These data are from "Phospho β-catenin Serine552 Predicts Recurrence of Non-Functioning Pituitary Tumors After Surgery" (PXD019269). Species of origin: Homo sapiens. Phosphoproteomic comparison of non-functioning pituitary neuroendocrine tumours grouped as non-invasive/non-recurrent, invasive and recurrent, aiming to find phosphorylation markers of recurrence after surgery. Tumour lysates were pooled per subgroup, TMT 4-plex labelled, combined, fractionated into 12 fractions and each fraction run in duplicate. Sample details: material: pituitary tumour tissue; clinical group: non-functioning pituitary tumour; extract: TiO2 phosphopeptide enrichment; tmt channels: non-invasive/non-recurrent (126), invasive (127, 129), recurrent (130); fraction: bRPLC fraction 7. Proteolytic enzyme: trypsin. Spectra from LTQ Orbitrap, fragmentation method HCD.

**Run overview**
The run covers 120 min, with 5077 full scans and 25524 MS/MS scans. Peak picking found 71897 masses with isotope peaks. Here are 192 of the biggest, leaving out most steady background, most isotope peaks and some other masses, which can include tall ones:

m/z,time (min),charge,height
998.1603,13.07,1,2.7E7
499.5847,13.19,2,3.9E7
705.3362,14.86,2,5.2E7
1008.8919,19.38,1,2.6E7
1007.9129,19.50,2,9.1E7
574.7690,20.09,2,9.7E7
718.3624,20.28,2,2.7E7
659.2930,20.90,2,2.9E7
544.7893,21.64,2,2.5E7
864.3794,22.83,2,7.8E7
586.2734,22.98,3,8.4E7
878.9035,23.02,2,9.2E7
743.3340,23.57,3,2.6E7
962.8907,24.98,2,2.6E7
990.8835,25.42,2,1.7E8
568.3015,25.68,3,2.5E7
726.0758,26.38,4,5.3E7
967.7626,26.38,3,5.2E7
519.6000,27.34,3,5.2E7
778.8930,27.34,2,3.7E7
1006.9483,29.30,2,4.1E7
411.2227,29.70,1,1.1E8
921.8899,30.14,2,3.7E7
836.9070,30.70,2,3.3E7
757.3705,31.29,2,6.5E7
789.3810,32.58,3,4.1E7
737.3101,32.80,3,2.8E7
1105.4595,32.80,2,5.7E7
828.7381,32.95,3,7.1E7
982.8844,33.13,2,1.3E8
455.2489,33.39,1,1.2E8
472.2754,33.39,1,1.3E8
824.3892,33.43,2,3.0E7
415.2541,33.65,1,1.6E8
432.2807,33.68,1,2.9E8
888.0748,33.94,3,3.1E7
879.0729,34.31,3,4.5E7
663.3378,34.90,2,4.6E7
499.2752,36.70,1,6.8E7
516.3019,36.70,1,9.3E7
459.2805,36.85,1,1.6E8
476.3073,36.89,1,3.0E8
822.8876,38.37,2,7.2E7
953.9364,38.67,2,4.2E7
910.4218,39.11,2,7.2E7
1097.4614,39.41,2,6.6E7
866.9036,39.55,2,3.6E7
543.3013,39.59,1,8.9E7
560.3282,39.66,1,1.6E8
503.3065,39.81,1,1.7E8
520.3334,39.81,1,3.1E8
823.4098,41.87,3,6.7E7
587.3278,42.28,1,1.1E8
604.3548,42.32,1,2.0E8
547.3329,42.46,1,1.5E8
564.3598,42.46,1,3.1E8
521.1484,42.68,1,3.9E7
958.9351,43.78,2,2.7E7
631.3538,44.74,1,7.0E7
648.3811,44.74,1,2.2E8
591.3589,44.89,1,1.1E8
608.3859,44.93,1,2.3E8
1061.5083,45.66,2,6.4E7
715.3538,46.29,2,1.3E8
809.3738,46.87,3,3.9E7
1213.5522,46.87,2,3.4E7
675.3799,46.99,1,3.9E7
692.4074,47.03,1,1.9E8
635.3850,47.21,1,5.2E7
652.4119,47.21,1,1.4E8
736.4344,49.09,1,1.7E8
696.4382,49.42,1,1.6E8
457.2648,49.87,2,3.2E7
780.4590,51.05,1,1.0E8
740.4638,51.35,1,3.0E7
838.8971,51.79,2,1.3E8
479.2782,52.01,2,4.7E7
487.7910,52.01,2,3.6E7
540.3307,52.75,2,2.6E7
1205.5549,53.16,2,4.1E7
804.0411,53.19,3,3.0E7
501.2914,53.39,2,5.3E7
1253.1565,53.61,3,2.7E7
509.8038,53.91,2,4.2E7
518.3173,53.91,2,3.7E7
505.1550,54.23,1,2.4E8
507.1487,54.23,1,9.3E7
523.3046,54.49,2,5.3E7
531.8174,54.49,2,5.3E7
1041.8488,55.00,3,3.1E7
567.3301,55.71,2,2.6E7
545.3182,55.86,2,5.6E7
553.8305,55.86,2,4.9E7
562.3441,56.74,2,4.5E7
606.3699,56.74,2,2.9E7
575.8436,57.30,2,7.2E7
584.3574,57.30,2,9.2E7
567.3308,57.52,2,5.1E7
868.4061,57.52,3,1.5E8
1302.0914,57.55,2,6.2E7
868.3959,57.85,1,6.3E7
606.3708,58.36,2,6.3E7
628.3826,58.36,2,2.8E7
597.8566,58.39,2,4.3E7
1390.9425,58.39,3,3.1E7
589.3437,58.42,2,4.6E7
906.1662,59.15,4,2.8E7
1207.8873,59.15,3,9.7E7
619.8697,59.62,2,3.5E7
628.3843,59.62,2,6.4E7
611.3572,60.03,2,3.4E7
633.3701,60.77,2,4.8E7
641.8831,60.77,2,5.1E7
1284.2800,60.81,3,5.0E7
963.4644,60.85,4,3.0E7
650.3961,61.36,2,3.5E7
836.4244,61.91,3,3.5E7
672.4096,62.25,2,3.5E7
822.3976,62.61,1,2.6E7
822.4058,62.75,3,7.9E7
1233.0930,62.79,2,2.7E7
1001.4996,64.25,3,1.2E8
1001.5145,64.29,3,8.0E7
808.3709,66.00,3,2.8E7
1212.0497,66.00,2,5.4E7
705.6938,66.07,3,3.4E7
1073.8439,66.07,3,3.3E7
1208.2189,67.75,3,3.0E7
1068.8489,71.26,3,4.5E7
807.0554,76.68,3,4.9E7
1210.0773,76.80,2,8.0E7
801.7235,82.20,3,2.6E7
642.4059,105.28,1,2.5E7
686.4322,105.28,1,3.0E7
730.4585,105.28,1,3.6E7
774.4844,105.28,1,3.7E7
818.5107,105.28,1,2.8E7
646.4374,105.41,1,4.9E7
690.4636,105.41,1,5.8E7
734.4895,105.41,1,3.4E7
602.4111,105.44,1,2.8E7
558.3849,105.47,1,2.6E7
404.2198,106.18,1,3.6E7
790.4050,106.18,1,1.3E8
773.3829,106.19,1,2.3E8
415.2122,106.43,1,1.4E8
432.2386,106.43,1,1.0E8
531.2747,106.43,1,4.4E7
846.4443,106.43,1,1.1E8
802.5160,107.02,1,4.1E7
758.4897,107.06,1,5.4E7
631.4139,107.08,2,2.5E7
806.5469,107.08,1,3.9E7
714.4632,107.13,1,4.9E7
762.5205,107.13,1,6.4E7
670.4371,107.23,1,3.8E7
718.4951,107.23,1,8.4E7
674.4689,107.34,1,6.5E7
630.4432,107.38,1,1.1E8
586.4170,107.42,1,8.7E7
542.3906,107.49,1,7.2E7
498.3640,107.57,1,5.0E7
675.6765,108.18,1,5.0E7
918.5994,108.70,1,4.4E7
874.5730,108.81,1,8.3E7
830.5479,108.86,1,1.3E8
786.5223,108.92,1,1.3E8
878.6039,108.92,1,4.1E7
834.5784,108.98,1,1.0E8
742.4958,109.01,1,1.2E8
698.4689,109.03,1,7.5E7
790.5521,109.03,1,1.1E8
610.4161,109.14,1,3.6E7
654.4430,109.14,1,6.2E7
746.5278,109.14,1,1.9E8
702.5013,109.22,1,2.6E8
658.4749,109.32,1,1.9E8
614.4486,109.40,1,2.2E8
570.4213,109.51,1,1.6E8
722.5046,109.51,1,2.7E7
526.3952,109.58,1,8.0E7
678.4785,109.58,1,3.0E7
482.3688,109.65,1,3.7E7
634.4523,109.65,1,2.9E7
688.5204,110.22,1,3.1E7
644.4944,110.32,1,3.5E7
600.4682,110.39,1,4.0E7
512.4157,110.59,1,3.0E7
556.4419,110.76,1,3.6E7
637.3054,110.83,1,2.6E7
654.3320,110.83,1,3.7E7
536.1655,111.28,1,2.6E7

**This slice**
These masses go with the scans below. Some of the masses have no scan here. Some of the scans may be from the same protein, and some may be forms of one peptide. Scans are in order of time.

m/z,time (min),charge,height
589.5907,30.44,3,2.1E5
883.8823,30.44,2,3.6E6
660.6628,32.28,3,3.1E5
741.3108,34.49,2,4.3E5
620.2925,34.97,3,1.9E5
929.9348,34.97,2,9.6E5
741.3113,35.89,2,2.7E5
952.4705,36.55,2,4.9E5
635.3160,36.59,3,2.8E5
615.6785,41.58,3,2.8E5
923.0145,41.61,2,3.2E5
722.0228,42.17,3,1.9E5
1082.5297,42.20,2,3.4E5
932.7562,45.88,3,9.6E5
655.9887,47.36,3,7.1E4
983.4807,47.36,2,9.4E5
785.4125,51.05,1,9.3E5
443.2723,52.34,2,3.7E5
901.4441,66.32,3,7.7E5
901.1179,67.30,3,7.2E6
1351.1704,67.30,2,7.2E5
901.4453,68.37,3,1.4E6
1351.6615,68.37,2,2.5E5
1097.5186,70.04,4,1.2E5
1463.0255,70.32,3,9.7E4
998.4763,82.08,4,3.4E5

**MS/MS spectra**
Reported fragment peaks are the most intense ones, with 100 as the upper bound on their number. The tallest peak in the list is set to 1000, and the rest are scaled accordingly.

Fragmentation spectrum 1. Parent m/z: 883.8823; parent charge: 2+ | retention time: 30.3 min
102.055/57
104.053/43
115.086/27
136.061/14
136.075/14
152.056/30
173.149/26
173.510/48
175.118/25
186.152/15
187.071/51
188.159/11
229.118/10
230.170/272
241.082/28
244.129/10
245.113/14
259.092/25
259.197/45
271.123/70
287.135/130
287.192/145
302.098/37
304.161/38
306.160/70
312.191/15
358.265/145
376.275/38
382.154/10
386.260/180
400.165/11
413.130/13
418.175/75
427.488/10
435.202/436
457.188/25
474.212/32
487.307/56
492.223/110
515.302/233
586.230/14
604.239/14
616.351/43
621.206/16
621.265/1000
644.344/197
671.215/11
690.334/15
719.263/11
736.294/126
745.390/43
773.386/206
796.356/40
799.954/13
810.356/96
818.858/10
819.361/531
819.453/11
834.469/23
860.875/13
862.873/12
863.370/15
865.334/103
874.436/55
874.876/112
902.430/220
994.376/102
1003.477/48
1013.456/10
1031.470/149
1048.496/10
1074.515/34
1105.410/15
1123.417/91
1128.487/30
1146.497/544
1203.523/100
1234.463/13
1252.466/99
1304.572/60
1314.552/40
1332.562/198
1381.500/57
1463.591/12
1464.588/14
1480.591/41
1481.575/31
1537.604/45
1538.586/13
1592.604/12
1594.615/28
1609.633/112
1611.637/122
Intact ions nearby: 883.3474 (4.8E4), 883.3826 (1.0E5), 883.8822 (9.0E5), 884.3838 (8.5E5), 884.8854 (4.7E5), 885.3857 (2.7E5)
Assignments: E immonium (102.055) | M immonium (104.053) | internal GE (187.071) | internal VE (229.118) | intact tag (230.170) | internal EE-H2O (241.082) | internal EE (259.092) | a1 (259.197) | y2-NH3 (287.135) | b1 (287.192) | internal EDG (302.098) | y2 (304.161) | a2 (358.265) | b2 (386.260) | y3-NH3 (418.175) | y3 (435.202) | internal GEMR (474.212) | a3 (487.307) | b3 (515.302) | y5-NH3 (604.239) | a4 (616.351) | y5 (621.265) | b4 (644.344) | y6-NH3 (719.263) | y6 (736.294) | a5 (745.390) | b5 (773.386) | b12++ (810.356) | y7 (865.334) | a6 (874.436) | precursor-H2O++ (874.876) | b6 (902.430) | y8 (994.376) | a7 (1003.477) | b7-H2O (1013.456) | b7 (1031.470) | y9-H2O (1105.410) | y9 (1123.417) | b8-H2O (1128.487) | b8 (1146.497) | b9 (1203.523) | y10 (1252.466) | a10 (1304.572) | b10-H2O (1314.552) | b10 (1332.562) | y11 (1381.500) | b11 (1463.591) | b11 M+1 (1464.588)
Candidates:
1) [TMT6plex]-GVEEEEEDGEMRE 0.99

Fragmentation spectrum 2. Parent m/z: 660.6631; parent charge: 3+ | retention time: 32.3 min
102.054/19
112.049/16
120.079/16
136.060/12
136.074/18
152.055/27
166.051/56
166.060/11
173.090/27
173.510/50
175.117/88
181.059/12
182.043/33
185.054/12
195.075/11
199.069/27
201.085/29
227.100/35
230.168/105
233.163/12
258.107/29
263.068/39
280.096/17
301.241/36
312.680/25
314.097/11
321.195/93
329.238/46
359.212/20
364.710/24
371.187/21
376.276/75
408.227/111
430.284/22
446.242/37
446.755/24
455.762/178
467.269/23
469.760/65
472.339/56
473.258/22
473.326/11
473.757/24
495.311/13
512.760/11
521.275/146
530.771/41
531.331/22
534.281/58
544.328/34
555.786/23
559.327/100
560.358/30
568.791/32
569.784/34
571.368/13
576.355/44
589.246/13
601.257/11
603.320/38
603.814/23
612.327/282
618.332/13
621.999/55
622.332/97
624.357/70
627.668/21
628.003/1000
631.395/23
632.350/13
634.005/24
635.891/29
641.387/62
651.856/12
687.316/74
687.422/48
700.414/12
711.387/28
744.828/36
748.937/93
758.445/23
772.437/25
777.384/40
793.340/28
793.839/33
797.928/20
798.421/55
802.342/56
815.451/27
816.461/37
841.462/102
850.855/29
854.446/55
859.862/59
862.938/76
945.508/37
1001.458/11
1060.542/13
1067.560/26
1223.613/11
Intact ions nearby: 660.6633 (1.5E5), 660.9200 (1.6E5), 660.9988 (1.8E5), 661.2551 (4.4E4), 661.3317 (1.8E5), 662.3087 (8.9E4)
Assignments: E immonium (102.054) | y1 (175.117) | internal PE (227.100) | intact tag (230.168) | a1 (301.241) | y6-NH3++ (312.680) | y6++ (321.195) | b1 (329.238) | y7++ (364.710) | y8++ (408.227) | b2 (430.284) | internal PGVGR (467.269) | y10-NH3++ (512.760) | y10++ (521.275) | b3 (544.328) | y11-H3PO4++ (555.786) | y12-H3PO4++ (612.327) | y6-NH3 (624.357) | precursor-H3PO4+++ (628.003) | y6 (641.387) | y7-NH3 (711.387) | b5 (772.437) | y15-H3PO4++ (777.384) | y8-NH3 (798.421) | y8 (815.451) | b6-H3PO4 (841.462) | b15-H3PO4++ (854.446) | b8-H3PO4 (1067.560)
Candidates:
1) [TMT6plex]-VTNDIS[Phospho]PESSPGVGRR 0.99

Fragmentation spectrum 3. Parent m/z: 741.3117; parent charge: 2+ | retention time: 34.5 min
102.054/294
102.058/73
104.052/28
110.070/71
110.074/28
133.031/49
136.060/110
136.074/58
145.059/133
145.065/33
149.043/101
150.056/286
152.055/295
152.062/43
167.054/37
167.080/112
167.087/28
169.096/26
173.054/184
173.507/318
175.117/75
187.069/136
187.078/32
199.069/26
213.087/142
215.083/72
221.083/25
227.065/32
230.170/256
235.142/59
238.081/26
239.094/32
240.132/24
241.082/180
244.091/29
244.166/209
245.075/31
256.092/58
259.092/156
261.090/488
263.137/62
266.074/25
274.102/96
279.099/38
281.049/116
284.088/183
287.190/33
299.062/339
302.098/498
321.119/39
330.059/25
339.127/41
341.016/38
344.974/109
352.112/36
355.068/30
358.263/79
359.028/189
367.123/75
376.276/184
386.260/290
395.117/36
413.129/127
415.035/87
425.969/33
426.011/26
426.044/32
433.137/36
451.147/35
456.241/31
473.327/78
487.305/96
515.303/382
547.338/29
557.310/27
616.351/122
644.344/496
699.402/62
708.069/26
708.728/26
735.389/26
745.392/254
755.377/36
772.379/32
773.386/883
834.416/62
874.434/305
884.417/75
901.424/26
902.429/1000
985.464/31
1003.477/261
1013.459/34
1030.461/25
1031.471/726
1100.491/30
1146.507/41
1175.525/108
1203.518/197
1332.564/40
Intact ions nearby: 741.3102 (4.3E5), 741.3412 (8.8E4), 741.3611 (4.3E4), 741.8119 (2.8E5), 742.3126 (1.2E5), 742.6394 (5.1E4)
Relative to scan 1, this peptide measures about 285.14 Da lighter. Shared peaks include that scan's b3, b4, b5, b6, b7, b8, b9 and b10. Shifted by that mass: scan 1's y3 to 150.056 (y1 here), y6 to 451.147 (y4 here).
Assignments: E immonium (102.054) | M immonium (104.052) | internal DG-CO (145.059) | y1 (150.056) | internal DG (173.054) | internal GE (187.069) | internal ED-H2O (227.065) | intact tag (230.170) | internal EE-H2O (241.082) | internal ED (245.075) | internal EE (259.092) | y2-H2O (261.090) | y2 (279.099) | internal EDG-H2O (284.088) | b1 (287.190) | internal EDG (302.098) | a2 (358.263) | b2 (386.260) | y4-H2O (433.137) | y4 (451.147) | a3 (487.305) | b3 (515.303) | a4 (616.351) | b4 (644.344) | a5 (745.392) | b5-H2O (755.377) | b5 (773.386) | a6 (874.434) | b6-H2O (884.417) | b6 (902.429) | a7 (1003.477) | b7-H2O (1013.459) | b7 (1031.471) | b8 (1146.507) | a9 (1175.525) | b9 (1203.518) | b10 (1332.564)
Candidates:
1) [TMT6plex]-GVEEEEEDGEM 0.99

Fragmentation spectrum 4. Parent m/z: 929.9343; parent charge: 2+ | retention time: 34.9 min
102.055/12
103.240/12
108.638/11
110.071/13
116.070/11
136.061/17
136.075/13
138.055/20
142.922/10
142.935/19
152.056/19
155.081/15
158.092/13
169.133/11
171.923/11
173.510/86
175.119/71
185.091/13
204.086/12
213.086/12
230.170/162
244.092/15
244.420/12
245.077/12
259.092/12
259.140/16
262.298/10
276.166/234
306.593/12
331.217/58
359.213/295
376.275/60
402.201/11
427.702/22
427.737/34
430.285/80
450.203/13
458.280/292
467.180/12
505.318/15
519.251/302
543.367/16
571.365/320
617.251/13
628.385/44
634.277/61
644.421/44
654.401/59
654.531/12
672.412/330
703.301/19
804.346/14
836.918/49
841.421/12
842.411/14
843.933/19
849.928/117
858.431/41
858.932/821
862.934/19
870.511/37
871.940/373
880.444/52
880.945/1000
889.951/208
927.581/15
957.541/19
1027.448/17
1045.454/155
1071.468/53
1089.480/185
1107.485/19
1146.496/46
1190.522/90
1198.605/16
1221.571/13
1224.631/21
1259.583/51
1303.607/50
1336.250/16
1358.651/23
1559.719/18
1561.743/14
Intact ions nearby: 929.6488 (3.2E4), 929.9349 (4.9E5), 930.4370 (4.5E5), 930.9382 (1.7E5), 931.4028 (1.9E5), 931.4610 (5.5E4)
Assignments: E immonium (102.055) | y1-NH3 (158.092) | y1 (175.119) | intact tag (230.170) | internal NE (244.092) | y2-NH3 (259.140) | y2 (276.166) | a1 (331.217) | b1 (359.213) | a2 (430.285) | b2 (458.280) | y4 (519.251) | a3 (543.367) | b3 (571.365) | y5-NH3 (617.251) | y5 (634.277) | a4 (644.421) | b4-H2O (654.401) | b4 (672.412) | y6-H3PO4 (703.301) | y7-H3PO4 (804.346) | b6 (870.511) | precursor-H3PO4++ (880.945) | b7 (957.541) | y10-H3PO4 (1089.480) | y11-H3PO4 (1190.522) | y12-H3PO4 (1303.607)
Candidates:
1) [TMT6plex]-EVLTPTSTS[Phospho]DNETR 0.90
2) [TMT6plex]-EVLTPTST[Phospho]SDNETR 0.10
The fragments leave the site open.

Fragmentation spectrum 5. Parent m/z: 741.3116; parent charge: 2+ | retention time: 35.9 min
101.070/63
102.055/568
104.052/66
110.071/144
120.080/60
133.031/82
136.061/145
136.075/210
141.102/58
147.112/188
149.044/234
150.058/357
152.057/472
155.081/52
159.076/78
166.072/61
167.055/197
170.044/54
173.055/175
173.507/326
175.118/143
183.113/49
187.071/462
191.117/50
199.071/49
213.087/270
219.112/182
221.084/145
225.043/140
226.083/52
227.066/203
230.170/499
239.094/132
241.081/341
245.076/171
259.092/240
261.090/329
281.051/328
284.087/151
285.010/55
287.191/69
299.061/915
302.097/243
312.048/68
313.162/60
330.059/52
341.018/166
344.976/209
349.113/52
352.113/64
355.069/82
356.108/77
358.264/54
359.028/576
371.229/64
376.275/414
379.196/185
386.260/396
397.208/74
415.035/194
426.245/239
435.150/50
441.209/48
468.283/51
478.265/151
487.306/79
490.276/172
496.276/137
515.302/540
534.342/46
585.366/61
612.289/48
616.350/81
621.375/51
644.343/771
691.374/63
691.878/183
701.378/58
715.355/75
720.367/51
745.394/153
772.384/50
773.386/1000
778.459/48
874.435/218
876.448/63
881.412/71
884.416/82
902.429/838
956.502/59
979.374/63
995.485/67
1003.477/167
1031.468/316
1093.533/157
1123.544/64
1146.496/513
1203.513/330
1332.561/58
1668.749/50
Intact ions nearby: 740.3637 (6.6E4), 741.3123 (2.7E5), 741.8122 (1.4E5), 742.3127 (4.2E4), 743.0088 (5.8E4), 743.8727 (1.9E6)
Same precursor as scan 3. Shared peaks include scan 3's b4, b5, b6, b7, b8, b9, b10 and y1.
Assignments: E immonium (102.055) | M immonium (104.052) | y1 (150.058) | intact tag (230.170) | y2-H2O (261.090) | internal EDG-H2O (284.087) | b1 (287.191) | internal EDG (302.097) | a2 (358.264) | b2 (386.260) | a3 (487.306) | b3 (515.302) | a4 (616.350) | b4 (644.343) | a5 (745.394) | b5 (773.386) | a6 (874.435) | b6-H2O (884.416) | b6 (902.429) | a7 (1003.477) | b7 (1031.468) | b8 (1146.496) | b9 (1203.513) | b10 (1332.561)
Candidates:
1) [TMT6plex]-GVEEEEEDGEM 0.99

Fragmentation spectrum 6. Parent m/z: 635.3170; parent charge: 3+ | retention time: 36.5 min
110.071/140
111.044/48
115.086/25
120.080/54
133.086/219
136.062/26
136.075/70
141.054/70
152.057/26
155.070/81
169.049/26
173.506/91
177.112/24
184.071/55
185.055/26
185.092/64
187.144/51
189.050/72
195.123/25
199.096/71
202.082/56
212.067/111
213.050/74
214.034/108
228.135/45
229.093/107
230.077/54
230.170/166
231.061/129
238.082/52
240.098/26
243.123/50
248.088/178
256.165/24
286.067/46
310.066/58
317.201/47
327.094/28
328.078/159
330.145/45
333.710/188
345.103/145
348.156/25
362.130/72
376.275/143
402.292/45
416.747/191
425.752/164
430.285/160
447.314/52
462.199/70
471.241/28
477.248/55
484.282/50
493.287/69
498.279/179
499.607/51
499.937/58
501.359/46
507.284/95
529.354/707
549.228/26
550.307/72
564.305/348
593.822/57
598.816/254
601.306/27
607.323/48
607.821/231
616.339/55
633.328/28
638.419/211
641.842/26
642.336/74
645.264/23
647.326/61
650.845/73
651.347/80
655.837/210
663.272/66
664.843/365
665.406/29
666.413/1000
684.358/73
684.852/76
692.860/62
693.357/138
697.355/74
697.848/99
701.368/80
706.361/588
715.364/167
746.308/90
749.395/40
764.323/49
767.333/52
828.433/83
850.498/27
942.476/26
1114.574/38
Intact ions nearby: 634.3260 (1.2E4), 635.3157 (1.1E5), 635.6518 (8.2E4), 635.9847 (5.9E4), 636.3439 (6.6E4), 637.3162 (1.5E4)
Assignments: H immonium (110.071) | Y immonium (136.075) | internal NS-H2O (184.071) | internal PS (185.092) | internal NS (202.082) | internal LN (228.135) | internal NN (229.093) | y2-H2O (230.077) | intact tag (230.170) | y2-NH3 (231.061) | y2 (248.088) | b1 (317.201) | internal PSY-H2O (330.145) | b4++ (333.710) | y3-NH3 (345.103) | internal PSY (348.156) | y3 (362.130) | a2 (402.292) | b6-H2O++ (416.747) | b6++ (425.752) | b2 (430.285) | internal PSYN (462.199) | b7-H2O++ (498.279) | a3 (501.359) | b7++ (507.284) | b3 (529.354) | internal PSYNS (549.228) | b8++ (564.305) | b9-H2O++ (598.816) | b9++ (607.821) | a4 (638.419) | b10-H2O++ (655.837) | internal PSYNSN (663.272) | b10++ (664.843) | b4 (666.413) | b11-H2O++ (706.361) | b11++ (715.364) | b6 (850.498)
Candidates:
1) [TMT6plex]-SIVHPSYNSNTLNND 0.99

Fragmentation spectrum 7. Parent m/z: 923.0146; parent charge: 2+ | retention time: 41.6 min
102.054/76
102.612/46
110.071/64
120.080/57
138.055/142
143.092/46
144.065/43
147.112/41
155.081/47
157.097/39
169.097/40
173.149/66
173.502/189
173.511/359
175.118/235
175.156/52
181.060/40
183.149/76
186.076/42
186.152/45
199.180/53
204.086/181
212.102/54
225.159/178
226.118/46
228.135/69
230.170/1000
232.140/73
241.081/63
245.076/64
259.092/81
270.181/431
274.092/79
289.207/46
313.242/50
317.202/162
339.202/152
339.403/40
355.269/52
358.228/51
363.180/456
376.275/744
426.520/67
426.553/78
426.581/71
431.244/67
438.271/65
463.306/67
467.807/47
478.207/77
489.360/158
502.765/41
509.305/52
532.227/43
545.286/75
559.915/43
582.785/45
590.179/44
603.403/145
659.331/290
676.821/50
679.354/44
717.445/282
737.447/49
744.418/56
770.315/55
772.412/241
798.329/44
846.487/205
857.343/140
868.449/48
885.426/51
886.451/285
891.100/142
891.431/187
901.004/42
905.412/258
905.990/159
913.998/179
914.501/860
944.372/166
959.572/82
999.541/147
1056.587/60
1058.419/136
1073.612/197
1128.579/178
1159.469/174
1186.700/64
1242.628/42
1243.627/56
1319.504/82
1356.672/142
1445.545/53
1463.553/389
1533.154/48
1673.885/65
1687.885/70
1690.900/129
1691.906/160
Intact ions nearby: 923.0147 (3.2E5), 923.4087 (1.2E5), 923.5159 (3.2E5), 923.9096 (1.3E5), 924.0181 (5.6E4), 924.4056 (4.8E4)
Assignments: E immonium (102.054) | intact tag (230.170) | a1 (289.207) | b1 (317.202) | y1 (376.275) | b2 (431.244) | y2 (489.360) | b3 (545.286) | y3 (603.403) | b4 (659.331) | y4 (717.445) | a5 (744.418) | b5 (772.412) | y5 (846.487) | b6-H2O (868.449) | b6 (886.451) | precursor-NH3++ (914.501) | y6 (959.572) | b7 (999.541) | y7-NH3 (1056.587) | y7 (1073.612) | b8 (1128.579) | y8 (1186.700) | b9 (1242.628) | b9 M+1 (1243.627) | b10 (1356.672)
Candidates:
1) [TMT6plex]-SNNNLNLENNIK[TMT6plex] 0.99

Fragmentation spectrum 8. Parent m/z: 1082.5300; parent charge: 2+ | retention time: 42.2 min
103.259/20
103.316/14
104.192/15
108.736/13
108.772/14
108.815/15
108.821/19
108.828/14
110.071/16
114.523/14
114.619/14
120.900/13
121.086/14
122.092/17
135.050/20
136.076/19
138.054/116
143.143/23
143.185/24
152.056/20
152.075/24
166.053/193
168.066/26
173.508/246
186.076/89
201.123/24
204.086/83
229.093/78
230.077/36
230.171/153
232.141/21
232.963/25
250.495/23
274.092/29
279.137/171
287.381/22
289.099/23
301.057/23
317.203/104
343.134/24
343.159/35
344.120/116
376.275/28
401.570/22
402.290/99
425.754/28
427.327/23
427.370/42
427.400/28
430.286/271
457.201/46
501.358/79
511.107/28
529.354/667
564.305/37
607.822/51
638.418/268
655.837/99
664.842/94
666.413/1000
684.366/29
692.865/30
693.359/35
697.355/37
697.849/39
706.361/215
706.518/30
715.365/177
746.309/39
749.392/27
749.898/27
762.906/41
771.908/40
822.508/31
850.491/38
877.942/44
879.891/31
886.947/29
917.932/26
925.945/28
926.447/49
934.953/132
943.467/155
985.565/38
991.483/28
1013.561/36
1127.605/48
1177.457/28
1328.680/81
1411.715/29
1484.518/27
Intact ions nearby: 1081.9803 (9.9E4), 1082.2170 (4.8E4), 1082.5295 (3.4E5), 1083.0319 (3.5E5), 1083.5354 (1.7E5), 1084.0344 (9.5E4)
Compared with scan 6, this peptide measures about 260.12 Da heavier. The peaks in common include that scan's b2, b3, b4, b6, b8++, b9++, b10++ and b11++.
Assignments: H immonium (110.071) | Y immonium (136.076) | y1 (166.053) | internal NN (229.093) | internal ND (230.077) | intact tag (230.171) | y2 (279.137) | b1 (317.203) | internal NDI (343.159) | internal NND (344.120) | a2 (402.290) | b2 (430.286) | internal LNND (457.201) | a3 (501.358) | b3 (529.354) | b8++ (564.305) | b9++ (607.822) | a4 (638.418) | b10-H2O++ (655.837) | b10++ (664.842) | b4 (666.413) | b11-H2O++ (706.361) | b11++ (715.365) | b12-H2O++ (762.906) | b12++ (771.908) | a6 (822.508) | b6 (850.491) | b15-NH3++ (934.953) | b15++ (943.467) | a7 (985.565) | b7 (1013.561) | b8 (1127.605) | b10 (1328.680) | b11-H2O (1411.715)
Candidates:
1) [TMT6plex]-SIVHPSYNSNTLNNDIM[Oxidation] 0.99

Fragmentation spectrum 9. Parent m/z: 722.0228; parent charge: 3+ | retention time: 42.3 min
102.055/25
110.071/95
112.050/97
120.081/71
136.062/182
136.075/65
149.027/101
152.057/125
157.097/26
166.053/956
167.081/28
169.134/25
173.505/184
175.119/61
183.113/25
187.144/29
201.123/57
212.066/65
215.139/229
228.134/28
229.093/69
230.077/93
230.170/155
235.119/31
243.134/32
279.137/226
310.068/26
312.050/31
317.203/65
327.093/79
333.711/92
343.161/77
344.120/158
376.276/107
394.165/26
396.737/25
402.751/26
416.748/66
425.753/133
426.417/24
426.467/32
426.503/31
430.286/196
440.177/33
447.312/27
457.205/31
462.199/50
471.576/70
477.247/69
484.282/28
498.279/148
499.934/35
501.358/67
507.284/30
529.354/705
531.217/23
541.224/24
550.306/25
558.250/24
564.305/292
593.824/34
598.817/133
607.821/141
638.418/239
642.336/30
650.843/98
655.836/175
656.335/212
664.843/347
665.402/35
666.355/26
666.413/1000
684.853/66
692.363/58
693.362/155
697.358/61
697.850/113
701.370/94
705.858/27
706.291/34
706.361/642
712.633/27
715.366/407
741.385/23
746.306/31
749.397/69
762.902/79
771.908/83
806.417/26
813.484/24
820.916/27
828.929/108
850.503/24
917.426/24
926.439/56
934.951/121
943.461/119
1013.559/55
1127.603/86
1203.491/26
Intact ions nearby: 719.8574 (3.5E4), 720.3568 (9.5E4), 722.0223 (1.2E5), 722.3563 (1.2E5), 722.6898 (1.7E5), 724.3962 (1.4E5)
Same neutral mass as scan 8, at another charge and at about the same time. Shared peaks include scan 8's b8++, b9++, b10++, b11++, b12++, b15++, y1 and y2.
Assignments: y1-CH4SO (102.055) | H immonium (110.071) | Y immonium (136.075) | y1 (166.053) | y2-CH4SO (215.139) | internal LN (228.134) | internal NN (229.093) | internal ND (230.077) | intact tag (230.170) | internal HP (235.119) | y2 (279.137) | b1 (317.203) | b4++ (333.711) | internal NDI (343.161) | internal NND (344.120) | y3 (394.165) | b6-H2O++ (416.748) | b6++ (425.753) | b2 (430.286) | internal LNND (457.205) | internal PSYN (462.199) | b7-H2O++ (498.279) | a3 (501.358) | b7++ (507.284) | b3 (529.354) | y5-CH4SO (558.250) | b8++ (564.305) | b9-H2O++ (598.817) | b9++ (607.821) | a4 (638.418) | b10-H2O++ (655.836) | b10-NH3++ (656.335) | b10++ (664.843) | b4 (666.413) | b11-H2O++ (706.361) | b11++ (715.366) | b12-H2O++ (762.902) | b12++ (771.908) | b13++ (828.929) | b6 (850.503) | b15-NH3++ (934.951) | b15++ (943.461) | b7 (1013.559) | b8 (1127.603)
Candidates:
1) [TMT6plex]-SIVHPSYNSNTLNNDIM[Oxidation] 0.99

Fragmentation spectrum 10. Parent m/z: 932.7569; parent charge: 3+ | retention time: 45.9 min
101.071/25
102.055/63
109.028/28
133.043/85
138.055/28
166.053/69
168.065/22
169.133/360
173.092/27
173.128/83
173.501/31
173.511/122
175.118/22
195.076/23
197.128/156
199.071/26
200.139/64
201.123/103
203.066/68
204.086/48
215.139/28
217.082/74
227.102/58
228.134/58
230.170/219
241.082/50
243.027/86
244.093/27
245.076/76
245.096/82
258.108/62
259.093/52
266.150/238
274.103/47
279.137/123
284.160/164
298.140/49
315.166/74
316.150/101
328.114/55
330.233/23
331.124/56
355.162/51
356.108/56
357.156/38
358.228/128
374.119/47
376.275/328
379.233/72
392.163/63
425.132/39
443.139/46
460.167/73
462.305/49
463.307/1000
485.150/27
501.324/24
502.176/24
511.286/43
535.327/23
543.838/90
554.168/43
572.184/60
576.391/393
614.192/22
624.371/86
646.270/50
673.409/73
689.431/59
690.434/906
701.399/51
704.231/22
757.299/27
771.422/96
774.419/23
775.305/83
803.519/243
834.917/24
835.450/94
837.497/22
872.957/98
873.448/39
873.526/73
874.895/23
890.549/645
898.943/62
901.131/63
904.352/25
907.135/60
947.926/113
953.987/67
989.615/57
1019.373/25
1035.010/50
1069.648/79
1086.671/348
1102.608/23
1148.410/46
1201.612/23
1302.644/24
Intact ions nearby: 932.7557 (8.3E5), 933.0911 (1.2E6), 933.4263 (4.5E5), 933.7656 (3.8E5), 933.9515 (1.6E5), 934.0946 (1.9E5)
Assignments: Q immonium (101.071) | E immonium (102.055) | C(cam) immonium (133.043) | internal PV-CO (169.133) | internal IS-CO (173.128) | internal PV (197.128) | internal ES-H2O (199.071) | internal IN-CO (200.139) | internal IS (201.123) | b2 (203.066) | internal ES (217.082) | internal IN (228.134) | intact tag (230.170) | internal EE-H2O (241.082) | internal DQ (244.093) | internal ED (245.076) | internal QE (258.108) | internal EE (259.093) | internal PVS-H2O (266.150) | internal SEG (274.103) | internal PVS (284.160) | b3-H2O (298.140) | internal SIN (315.166) | b3 (316.150) | internal SDQ (331.124) | internal EED-H2O (356.108) | internal C[Carbamidomethyl]PV (357.156) | internal EED (374.119) | y1 (376.275) | internal SDQE (460.167) | y2 (463.307) | internal DQEE (502.176) | internal PVSIN (511.286) | y8-NH3++ (535.327) | y8++ (543.838) | y3 (576.391) | internal PVSINL (624.371) | b6 (646.270) | y4-NH3 (673.409) | y4 (690.434) | b7-H2O (757.299) | b7 (775.305) | y5 (803.519) | y6-NH3 (873.526) | y6 (890.549) | b8 (904.352) | y7 (989.615) | b9 (1019.373) | y8-NH3 (1069.648) | y8 (1086.671)
Candidates:
1) SDISDQEEDEESEGC[Carbamidomethyl]PVSINLSK[TMT6plex] 0.99

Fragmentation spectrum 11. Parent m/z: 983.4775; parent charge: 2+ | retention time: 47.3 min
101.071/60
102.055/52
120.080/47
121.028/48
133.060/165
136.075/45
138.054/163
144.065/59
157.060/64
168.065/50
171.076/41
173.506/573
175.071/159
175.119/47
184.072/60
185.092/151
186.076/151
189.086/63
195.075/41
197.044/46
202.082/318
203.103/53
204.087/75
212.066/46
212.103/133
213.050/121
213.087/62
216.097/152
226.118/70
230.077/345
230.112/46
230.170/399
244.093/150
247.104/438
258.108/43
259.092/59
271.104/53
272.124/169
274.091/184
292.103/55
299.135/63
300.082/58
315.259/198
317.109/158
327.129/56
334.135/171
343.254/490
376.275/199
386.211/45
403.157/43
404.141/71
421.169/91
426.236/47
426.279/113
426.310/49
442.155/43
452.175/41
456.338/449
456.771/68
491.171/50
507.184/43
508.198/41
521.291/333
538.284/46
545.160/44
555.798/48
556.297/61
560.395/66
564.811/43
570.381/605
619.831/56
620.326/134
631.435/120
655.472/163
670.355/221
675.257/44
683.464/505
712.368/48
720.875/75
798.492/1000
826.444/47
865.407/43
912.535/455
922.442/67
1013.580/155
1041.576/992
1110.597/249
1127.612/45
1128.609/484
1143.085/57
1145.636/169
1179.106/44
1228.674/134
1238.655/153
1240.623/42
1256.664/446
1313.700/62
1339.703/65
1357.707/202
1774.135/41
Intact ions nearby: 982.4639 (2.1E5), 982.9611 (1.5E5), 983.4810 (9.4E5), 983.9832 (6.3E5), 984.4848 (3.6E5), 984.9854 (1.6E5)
Assignments: Q immonium (101.071) | E immonium (102.055) | y1 (133.060) | internal SS-H2O (157.060) | internal TS-H2O (171.076) | internal SS (175.071) | internal SN-H2O (184.072) | internal TT-H2O (185.092) | internal TS (189.086) | internal SN (202.082) | internal TT (203.103) | internal QT-H2O (212.103) | internal SQ (216.097) | y2-NH3 (230.077) | internal QT (230.112) | intact tag (230.170) | internal NE (244.093) | y2 (247.104) | a1 (315.259) | y3-NH3 (317.109) | y3 (334.135) | b1 (343.254) | y4-H2O (403.157) | y4-NH3 (404.141) | y4 (421.169) | b2 (456.338) | y5-NH3 (491.171) | y5 (508.198) | b3 (570.381) | a4 (655.472) | b4 (683.464) | b5 (798.492) | b6 (912.535) | a7 (1013.580) | b7 (1041.576) | b8-H2O (1110.597) | b8 (1128.609) | a9 (1228.674) | b9-H2O (1238.655) | b9 (1256.664) | b10-H2O (1339.703) | b10 (1357.707)
Candidates:
1) [TMT6plex]-IINLDNESQTTSSSNN 0.99

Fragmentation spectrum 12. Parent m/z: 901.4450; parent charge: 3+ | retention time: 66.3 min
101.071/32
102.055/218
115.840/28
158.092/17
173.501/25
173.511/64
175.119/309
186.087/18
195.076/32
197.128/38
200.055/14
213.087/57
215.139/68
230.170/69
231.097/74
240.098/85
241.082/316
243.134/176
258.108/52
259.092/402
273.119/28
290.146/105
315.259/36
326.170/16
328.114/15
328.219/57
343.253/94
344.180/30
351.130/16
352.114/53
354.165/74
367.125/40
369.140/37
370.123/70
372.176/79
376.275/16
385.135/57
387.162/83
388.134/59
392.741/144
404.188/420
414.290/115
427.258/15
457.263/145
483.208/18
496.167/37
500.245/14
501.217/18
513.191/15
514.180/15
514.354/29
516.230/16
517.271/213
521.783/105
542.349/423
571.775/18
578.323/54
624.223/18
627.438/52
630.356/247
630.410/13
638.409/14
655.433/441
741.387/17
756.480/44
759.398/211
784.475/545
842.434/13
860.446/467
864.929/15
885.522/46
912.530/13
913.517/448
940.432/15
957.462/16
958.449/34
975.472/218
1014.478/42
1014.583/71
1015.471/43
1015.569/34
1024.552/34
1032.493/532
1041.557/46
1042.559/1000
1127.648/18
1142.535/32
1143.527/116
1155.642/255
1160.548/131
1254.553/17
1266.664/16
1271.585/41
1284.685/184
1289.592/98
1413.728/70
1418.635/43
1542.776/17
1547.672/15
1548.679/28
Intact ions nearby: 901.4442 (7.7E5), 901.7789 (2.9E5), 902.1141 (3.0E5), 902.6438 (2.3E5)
Assignments: Q immonium (101.071) | E immonium (102.055) | y1-NH3 (158.092) | y1 (175.119) | internal QG (186.087) | internal TE-H2O (213.087) | internal LE-CO (215.139) | intact tag (230.170) | internal TE (231.097) | internal EQ-H2O (240.098) | internal EE-H2O (241.082) | internal LE (243.134) | internal EQ (258.108) | internal EE (259.092) | y2-NH3 (273.119) | y2 (290.146) | a1 (315.259) | internal TEL-H2O (326.170) | b1 (343.253) | internal TEL (344.180) | internal LEE-H2O (354.165) | internal EEE-H2O (370.123) | internal LEE (372.176) | y3-NH3 (387.162) | internal EEE (388.134) | y3 (404.188) | b2 (414.290) | internal TELI (457.263) | y4-NH3 (500.245) | internal LEEE (501.217) | a3 (514.354) | y4 (517.271) | b3 (542.349) | y10-H2O++ (571.775) | a4 (627.438) | y5 (630.356) | b4-NH3 (638.409) | b4 (655.433) | y6-H2O (741.387) | a5 (756.480) | y6 (759.398) | b5 (784.475) | y7-H2O (842.434) | y7 (860.446) | a6 (885.522) | b6 (913.517) | y8-H2O (957.462) | y8-NH3 (958.449) | y8 (975.472) | y9-H2O (1014.478) | y9-NH3 (1015.471) | b7-H2O (1024.552) | y9 (1032.493) | b7 (1042.559) | a8 (1127.648) | y10-H2O (1142.535) | y10-NH3 (1143.527) | b8 (1155.642) | y10 (1160.548) | b9-H2O (1266.664) | y11-H2O (1271.585) | b9 (1284.685) | y11 (1289.592) | b10 (1413.728) | y12 (1418.635) | b11 (1542.776) | y13 (1547.672)
Candidates:
1) [TMT6plex]-IAQLEEELEEEQGN[Deamidated]TELINDR 0.99

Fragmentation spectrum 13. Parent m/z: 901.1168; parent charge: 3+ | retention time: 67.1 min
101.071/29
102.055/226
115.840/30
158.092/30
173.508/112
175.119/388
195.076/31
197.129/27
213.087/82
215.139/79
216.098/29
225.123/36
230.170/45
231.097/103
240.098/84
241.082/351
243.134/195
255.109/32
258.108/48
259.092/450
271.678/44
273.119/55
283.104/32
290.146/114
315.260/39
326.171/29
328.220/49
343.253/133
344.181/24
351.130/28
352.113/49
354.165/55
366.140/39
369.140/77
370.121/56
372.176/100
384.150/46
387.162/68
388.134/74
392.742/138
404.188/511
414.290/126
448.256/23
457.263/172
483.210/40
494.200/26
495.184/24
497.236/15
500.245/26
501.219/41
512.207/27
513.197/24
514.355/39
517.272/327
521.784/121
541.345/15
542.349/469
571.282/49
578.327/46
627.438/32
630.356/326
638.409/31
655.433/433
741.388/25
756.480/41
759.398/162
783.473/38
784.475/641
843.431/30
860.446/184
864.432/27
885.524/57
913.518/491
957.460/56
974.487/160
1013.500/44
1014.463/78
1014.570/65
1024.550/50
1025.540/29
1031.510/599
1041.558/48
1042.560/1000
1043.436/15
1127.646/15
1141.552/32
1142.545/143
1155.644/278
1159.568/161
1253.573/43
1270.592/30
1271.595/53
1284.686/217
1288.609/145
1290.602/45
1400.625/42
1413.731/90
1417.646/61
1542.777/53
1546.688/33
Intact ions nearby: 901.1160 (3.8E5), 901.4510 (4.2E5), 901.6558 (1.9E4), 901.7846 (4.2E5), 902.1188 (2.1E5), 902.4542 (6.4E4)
Relative to scan 12, the neutral mass is about 0.98 Da lighter. The peaks in common include that scan's b11, y1, y2, y3, y4, y5, y6 and y7. Moved by the same mass: scan 12's y8 to 974.487, y9 to 1031.510, y10 to 1159.568, y11 to 1288.609, y12 to 1417.646.
Assignments: Q immonium (101.071) | E immonium (102.055) | y1-NH3 (158.092) | y1 (175.119) | internal TE-H2O (213.087) | internal LE-CO (215.139) | internal NT (216.098) | internal LE-H2O (225.123) | intact tag (230.170) | internal TE (231.097) | internal EQ-H2O (240.098) | internal EE-H2O (241.082) | internal LE (243.134) | internal EQ (258.108) | internal EE (259.092) | y2-NH3 (273.119) | y2 (290.146) | a1 (315.260) | internal TEL-H2O (326.171) | b1 (343.253) | internal TEL (344.181) | internal LEE-H2O (354.165) | internal EEE-H2O (370.121) | internal LEE (372.176) | y3-NH3 (387.162) | internal EEE (388.134) | y3 (404.188) | b2 (414.290) | internal TELI (457.263) | y4-NH3 (500.245) | internal LEEE (501.219) | a3 (514.355) | y4 (517.272) | b3 (542.349) | y10-H2O++ (571.282) | a4 (627.438) | y5 (630.356) | b4-NH3 (638.409) | b4 (655.433) | y6-H2O (741.388) | a5 (756.480) | y6 (759.398) | b5 (784.475) | y7 (860.446) | a6 (885.524) | b6 (913.518) | y8-NH3 (957.460) | y8 (974.487) | y9-H2O (1013.500) | a7 (1014.570) | b7-H2O (1024.550) | b7-NH3 (1025.540) | y9 (1031.510) | b7 (1042.560) | a8 (1127.646) | y10-H2O (1141.552) | y10-NH3 (1142.545) | b8 (1155.644) | y10 (1159.568) | y11-H2O (1270.592) | y11-NH3 (1271.595) | b9 (1284.686) | y11 (1288.609) | y12-NH3 (1400.625) | b10 (1413.731) | y12 (1417.646) | b11 (1542.777) | y13 (1546.688)
Candidates:
1) [TMT6plex]-IAQLEEELEEEQGNTELINDR 0.99

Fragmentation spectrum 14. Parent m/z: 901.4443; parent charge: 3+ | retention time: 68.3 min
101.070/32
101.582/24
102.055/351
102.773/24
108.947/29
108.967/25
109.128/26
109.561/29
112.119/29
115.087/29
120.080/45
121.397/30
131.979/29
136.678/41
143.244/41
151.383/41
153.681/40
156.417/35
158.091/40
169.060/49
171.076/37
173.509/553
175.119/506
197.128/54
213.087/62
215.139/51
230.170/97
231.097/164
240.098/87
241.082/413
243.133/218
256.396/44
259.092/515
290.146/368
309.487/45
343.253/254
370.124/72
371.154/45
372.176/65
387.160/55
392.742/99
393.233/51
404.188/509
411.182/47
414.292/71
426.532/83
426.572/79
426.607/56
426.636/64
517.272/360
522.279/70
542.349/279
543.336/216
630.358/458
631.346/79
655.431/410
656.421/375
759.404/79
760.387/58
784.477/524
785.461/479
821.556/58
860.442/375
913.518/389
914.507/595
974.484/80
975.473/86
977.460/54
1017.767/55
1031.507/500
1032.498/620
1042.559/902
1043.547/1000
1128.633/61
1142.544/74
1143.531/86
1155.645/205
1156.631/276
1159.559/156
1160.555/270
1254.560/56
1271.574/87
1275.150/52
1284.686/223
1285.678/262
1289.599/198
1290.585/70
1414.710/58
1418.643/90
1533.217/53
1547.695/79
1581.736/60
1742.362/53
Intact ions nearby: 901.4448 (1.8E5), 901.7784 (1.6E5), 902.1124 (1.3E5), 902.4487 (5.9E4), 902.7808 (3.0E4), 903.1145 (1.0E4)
Same precursor as scan 12, but 2 min later. Recurring here: scan 12's y6, y7, y8, y9, y10, y11, y12 and y13.
Assignments: Q immonium (101.070) | E immonium (102.055) | y1-NH3 (158.091) | y1 (175.119) | internal TE-H2O (213.087) | internal LE-CO (215.139) | intact tag (230.170) | internal TE (231.097) | internal EE-H2O (241.082) | internal LE (243.133) | internal EE (259.092) | y2 (290.146) | b1 (343.253) | internal LEE (372.176) | y3-NH3 (387.160) | y3 (404.188) | b2 (414.292) | y4 (517.272) | b3 (542.349) | y5 (630.358) | b4 (655.431) | y6 (759.404) | b5 (784.477) | y7 (860.442) | b6 (913.518) | y8 (975.473) | y9 (1032.498) | b7 (1042.559) | y10-H2O (1142.544) | y10-NH3 (1143.531) | b8 (1155.645) | y10 (1160.555) | y11-H2O (1271.574) | b9 (1284.686) | y11 (1289.599) | y12 (1418.643) | y13 (1547.695)
Candidates:
1) [TMT6plex]-IAQLEEELEEEQGN[Deamidated]TELINDR 0.95

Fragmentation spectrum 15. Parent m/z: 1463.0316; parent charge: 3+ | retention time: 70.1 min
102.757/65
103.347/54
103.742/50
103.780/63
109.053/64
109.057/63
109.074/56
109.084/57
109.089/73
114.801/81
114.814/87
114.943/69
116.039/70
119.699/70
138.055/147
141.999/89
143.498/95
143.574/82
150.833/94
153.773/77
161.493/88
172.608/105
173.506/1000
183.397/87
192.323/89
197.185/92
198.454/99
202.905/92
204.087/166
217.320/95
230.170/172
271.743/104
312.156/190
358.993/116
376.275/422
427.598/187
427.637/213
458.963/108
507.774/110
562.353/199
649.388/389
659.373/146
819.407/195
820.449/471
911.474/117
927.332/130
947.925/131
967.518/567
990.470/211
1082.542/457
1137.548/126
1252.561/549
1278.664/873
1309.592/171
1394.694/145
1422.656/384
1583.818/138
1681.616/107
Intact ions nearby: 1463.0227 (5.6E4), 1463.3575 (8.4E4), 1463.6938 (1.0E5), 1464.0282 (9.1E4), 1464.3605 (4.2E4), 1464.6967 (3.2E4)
Assignments: intact tag (230.170) | internal DPV (312.156) | y1 (376.275) | y2 (562.353) | y3 (649.388) | b4 (659.373) | b5 (819.407) | y5 (820.449) | y6 (967.518) | b7 (990.470) | y7 (1082.542) | b8 (1137.548) | b9 (1252.561) | y9 (1278.664) | b10 (1309.592) | b11 (1422.656)
Candidates:
1) [TMT6plex]-VC[Carbamidomethyl]GLC[Carbamidomethyl]GNFDGIQNNDLTSSNLQVEEDPVDFGNSWK[TMT6plex] 0.90

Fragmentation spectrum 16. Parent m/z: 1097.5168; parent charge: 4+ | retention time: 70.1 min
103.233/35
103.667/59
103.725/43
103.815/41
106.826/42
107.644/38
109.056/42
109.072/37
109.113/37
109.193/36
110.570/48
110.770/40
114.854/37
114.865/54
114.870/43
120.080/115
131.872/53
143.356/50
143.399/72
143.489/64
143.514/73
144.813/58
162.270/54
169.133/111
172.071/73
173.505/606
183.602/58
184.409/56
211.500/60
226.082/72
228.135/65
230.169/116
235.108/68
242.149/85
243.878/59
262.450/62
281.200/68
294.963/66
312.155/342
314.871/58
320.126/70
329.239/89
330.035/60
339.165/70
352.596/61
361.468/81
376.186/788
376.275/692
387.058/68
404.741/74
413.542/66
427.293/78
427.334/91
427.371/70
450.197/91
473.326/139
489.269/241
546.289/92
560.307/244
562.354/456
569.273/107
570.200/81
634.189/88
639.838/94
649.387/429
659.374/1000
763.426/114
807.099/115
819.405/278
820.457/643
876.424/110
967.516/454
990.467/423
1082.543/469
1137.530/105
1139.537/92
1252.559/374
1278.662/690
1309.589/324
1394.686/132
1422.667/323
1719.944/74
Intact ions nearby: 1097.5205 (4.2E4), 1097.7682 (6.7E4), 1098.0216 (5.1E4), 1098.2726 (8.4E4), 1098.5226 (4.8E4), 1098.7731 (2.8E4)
Same neutral mass as scan 15, in a different charge state and at about the same time. The peaks in common include that scan's b11, y1, y2, y3, y5, y6, y7 and y9.
Assignments: F immonium (120.080) | internal GN (172.071) | internal NL (228.135) | intact tag (230.169) | internal IQ (242.149) | internal DPV (312.155) | internal FDG (320.126) | b1 (329.239) | y1 (376.275) | b2 (489.269) | b3 (546.289) | y2 (562.354) | y9++ (639.838) | y3 (649.387) | b4 (659.374) | y4 (763.426) | b5 (819.405) | y5 (820.457) | b6 (876.424) | y6 (967.516) | b7 (990.467) | y7 (1082.543) | b8 (1137.530) | b9 (1252.559) | y9 (1278.662) | b10 (1309.589) | b11 (1422.667)
Candidates:
1) [TMT6plex]-VC[Carbamidomethyl]GLC[Carbamidomethyl]GNFDGIQNNDLTSSNLQVEEDPVDFGNSWK[TMT6plex] 0.99

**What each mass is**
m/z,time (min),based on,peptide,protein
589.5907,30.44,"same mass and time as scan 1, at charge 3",[TMT6plex]-GVEEEEEDGEMRE,SNRPF
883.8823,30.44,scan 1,[TMT6plex]-GVEEEEEDGEMRE,SNRPF
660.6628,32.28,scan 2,[TMT6plex]-VTNDIS[Phospho]PESSPGVGRR,PCM1
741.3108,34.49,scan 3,[TMT6plex]-GVEEEEEDGEM,SNRPF
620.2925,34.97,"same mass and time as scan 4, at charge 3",[TMT6plex]-EVLTPTSTS[Phospho]DNETR (site uncertain),USP34
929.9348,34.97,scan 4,[TMT6plex]-EVLTPTSTS[Phospho]DNETR (site uncertain),USP34
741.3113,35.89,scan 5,[TMT6plex]-GVEEEEEDGEM,SNRPF
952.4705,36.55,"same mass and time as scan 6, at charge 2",[TMT6plex]-SIVHPSYNSNTLNND,"PRSS1 of Bos taurus, a contaminant"
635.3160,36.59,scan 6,[TMT6plex]-SIVHPSYNSNTLNND,"PRSS1 of Bos taurus, a contaminant"
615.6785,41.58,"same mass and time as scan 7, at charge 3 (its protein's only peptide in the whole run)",[TMT6plex]-SNNNLNLENNIK[TMT6plex],MTERF1 (rests on one peptide)
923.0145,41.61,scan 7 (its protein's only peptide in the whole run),[TMT6plex]-SNNNLNLENNIK[TMT6plex],MTERF1 (rests on one peptide)
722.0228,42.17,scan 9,[TMT6plex]-SIVHPSYNSNTLNNDIM[Oxidation],"PRSS1 of Bos taurus, a contaminant"
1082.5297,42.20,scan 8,[TMT6plex]-SIVHPSYNSNTLNNDIM[Oxidation],"PRSS1 of Bos taurus, a contaminant"
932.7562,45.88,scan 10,SDISDQEEDEESEGC[Carbamidomethyl]PVSINLSK[TMT6plex],PCM1
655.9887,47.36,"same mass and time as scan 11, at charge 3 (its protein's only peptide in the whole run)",[TMT6plex]-IINLDNESQTTSSSNN,WDR48 (rests on one peptide)
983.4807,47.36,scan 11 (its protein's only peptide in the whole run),[TMT6plex]-IINLDNESQTTSSSNN,WDR48 (rests on one peptide)
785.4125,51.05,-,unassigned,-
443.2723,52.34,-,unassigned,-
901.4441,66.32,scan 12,[TMT6plex]-IAQLEEELEEEQGN[Deamidated]TELINDR,MYH9
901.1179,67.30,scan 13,[TMT6plex]-IAQLEEELEEEQGNTELINDR,MYH9
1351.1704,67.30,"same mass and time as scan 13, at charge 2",[TMT6plex]-IAQLEEELEEEQGNTELINDR,MYH9
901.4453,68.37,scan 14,[TMT6plex]-IAQLEEELEEEQGN[Deamidated]TELINDR,MYH9
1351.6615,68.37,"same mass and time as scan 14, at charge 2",[TMT6plex]-IAQLEEELEEEQGN[Deamidated]TELINDR,MYH9
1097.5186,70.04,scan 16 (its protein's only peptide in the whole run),[TMT6plex]-VC[Carbamidomethyl]GLC[Carbamidomethyl]GNFDGIQNNDLTSSNLQVEEDPVDFGNSWK[TMT6plex],VWF (rests on one peptide)
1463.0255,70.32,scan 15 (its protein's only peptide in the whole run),[TMT6plex]-VC[Carbamidomethyl]GLC[Carbamidomethyl]GNFDGIQNNDLTSSNLQVEEDPVDFGNSWK[TMT6plex],VWF (rests on one peptide)
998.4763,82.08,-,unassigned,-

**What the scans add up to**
- Scans 1, 3 and 5: 2 peptides of Small nuclear ribonucleoprotein F (SNRPF, P62306). These scans cover residues 74-86 of its 86 residues.
- Scans 2 and 10: 2 peptides of Pericentriolar material 1 protein (PCM1, Q15154). These scans cover residues 60-75 and 1765-1787 of its 2024 residues.
- Scans 6, 8 and 9: 2 peptides of Serine protease 1 (PRSS1, P00760, Bos taurus), a common contaminant. These scans cover residues 93-109 of its 246 residues.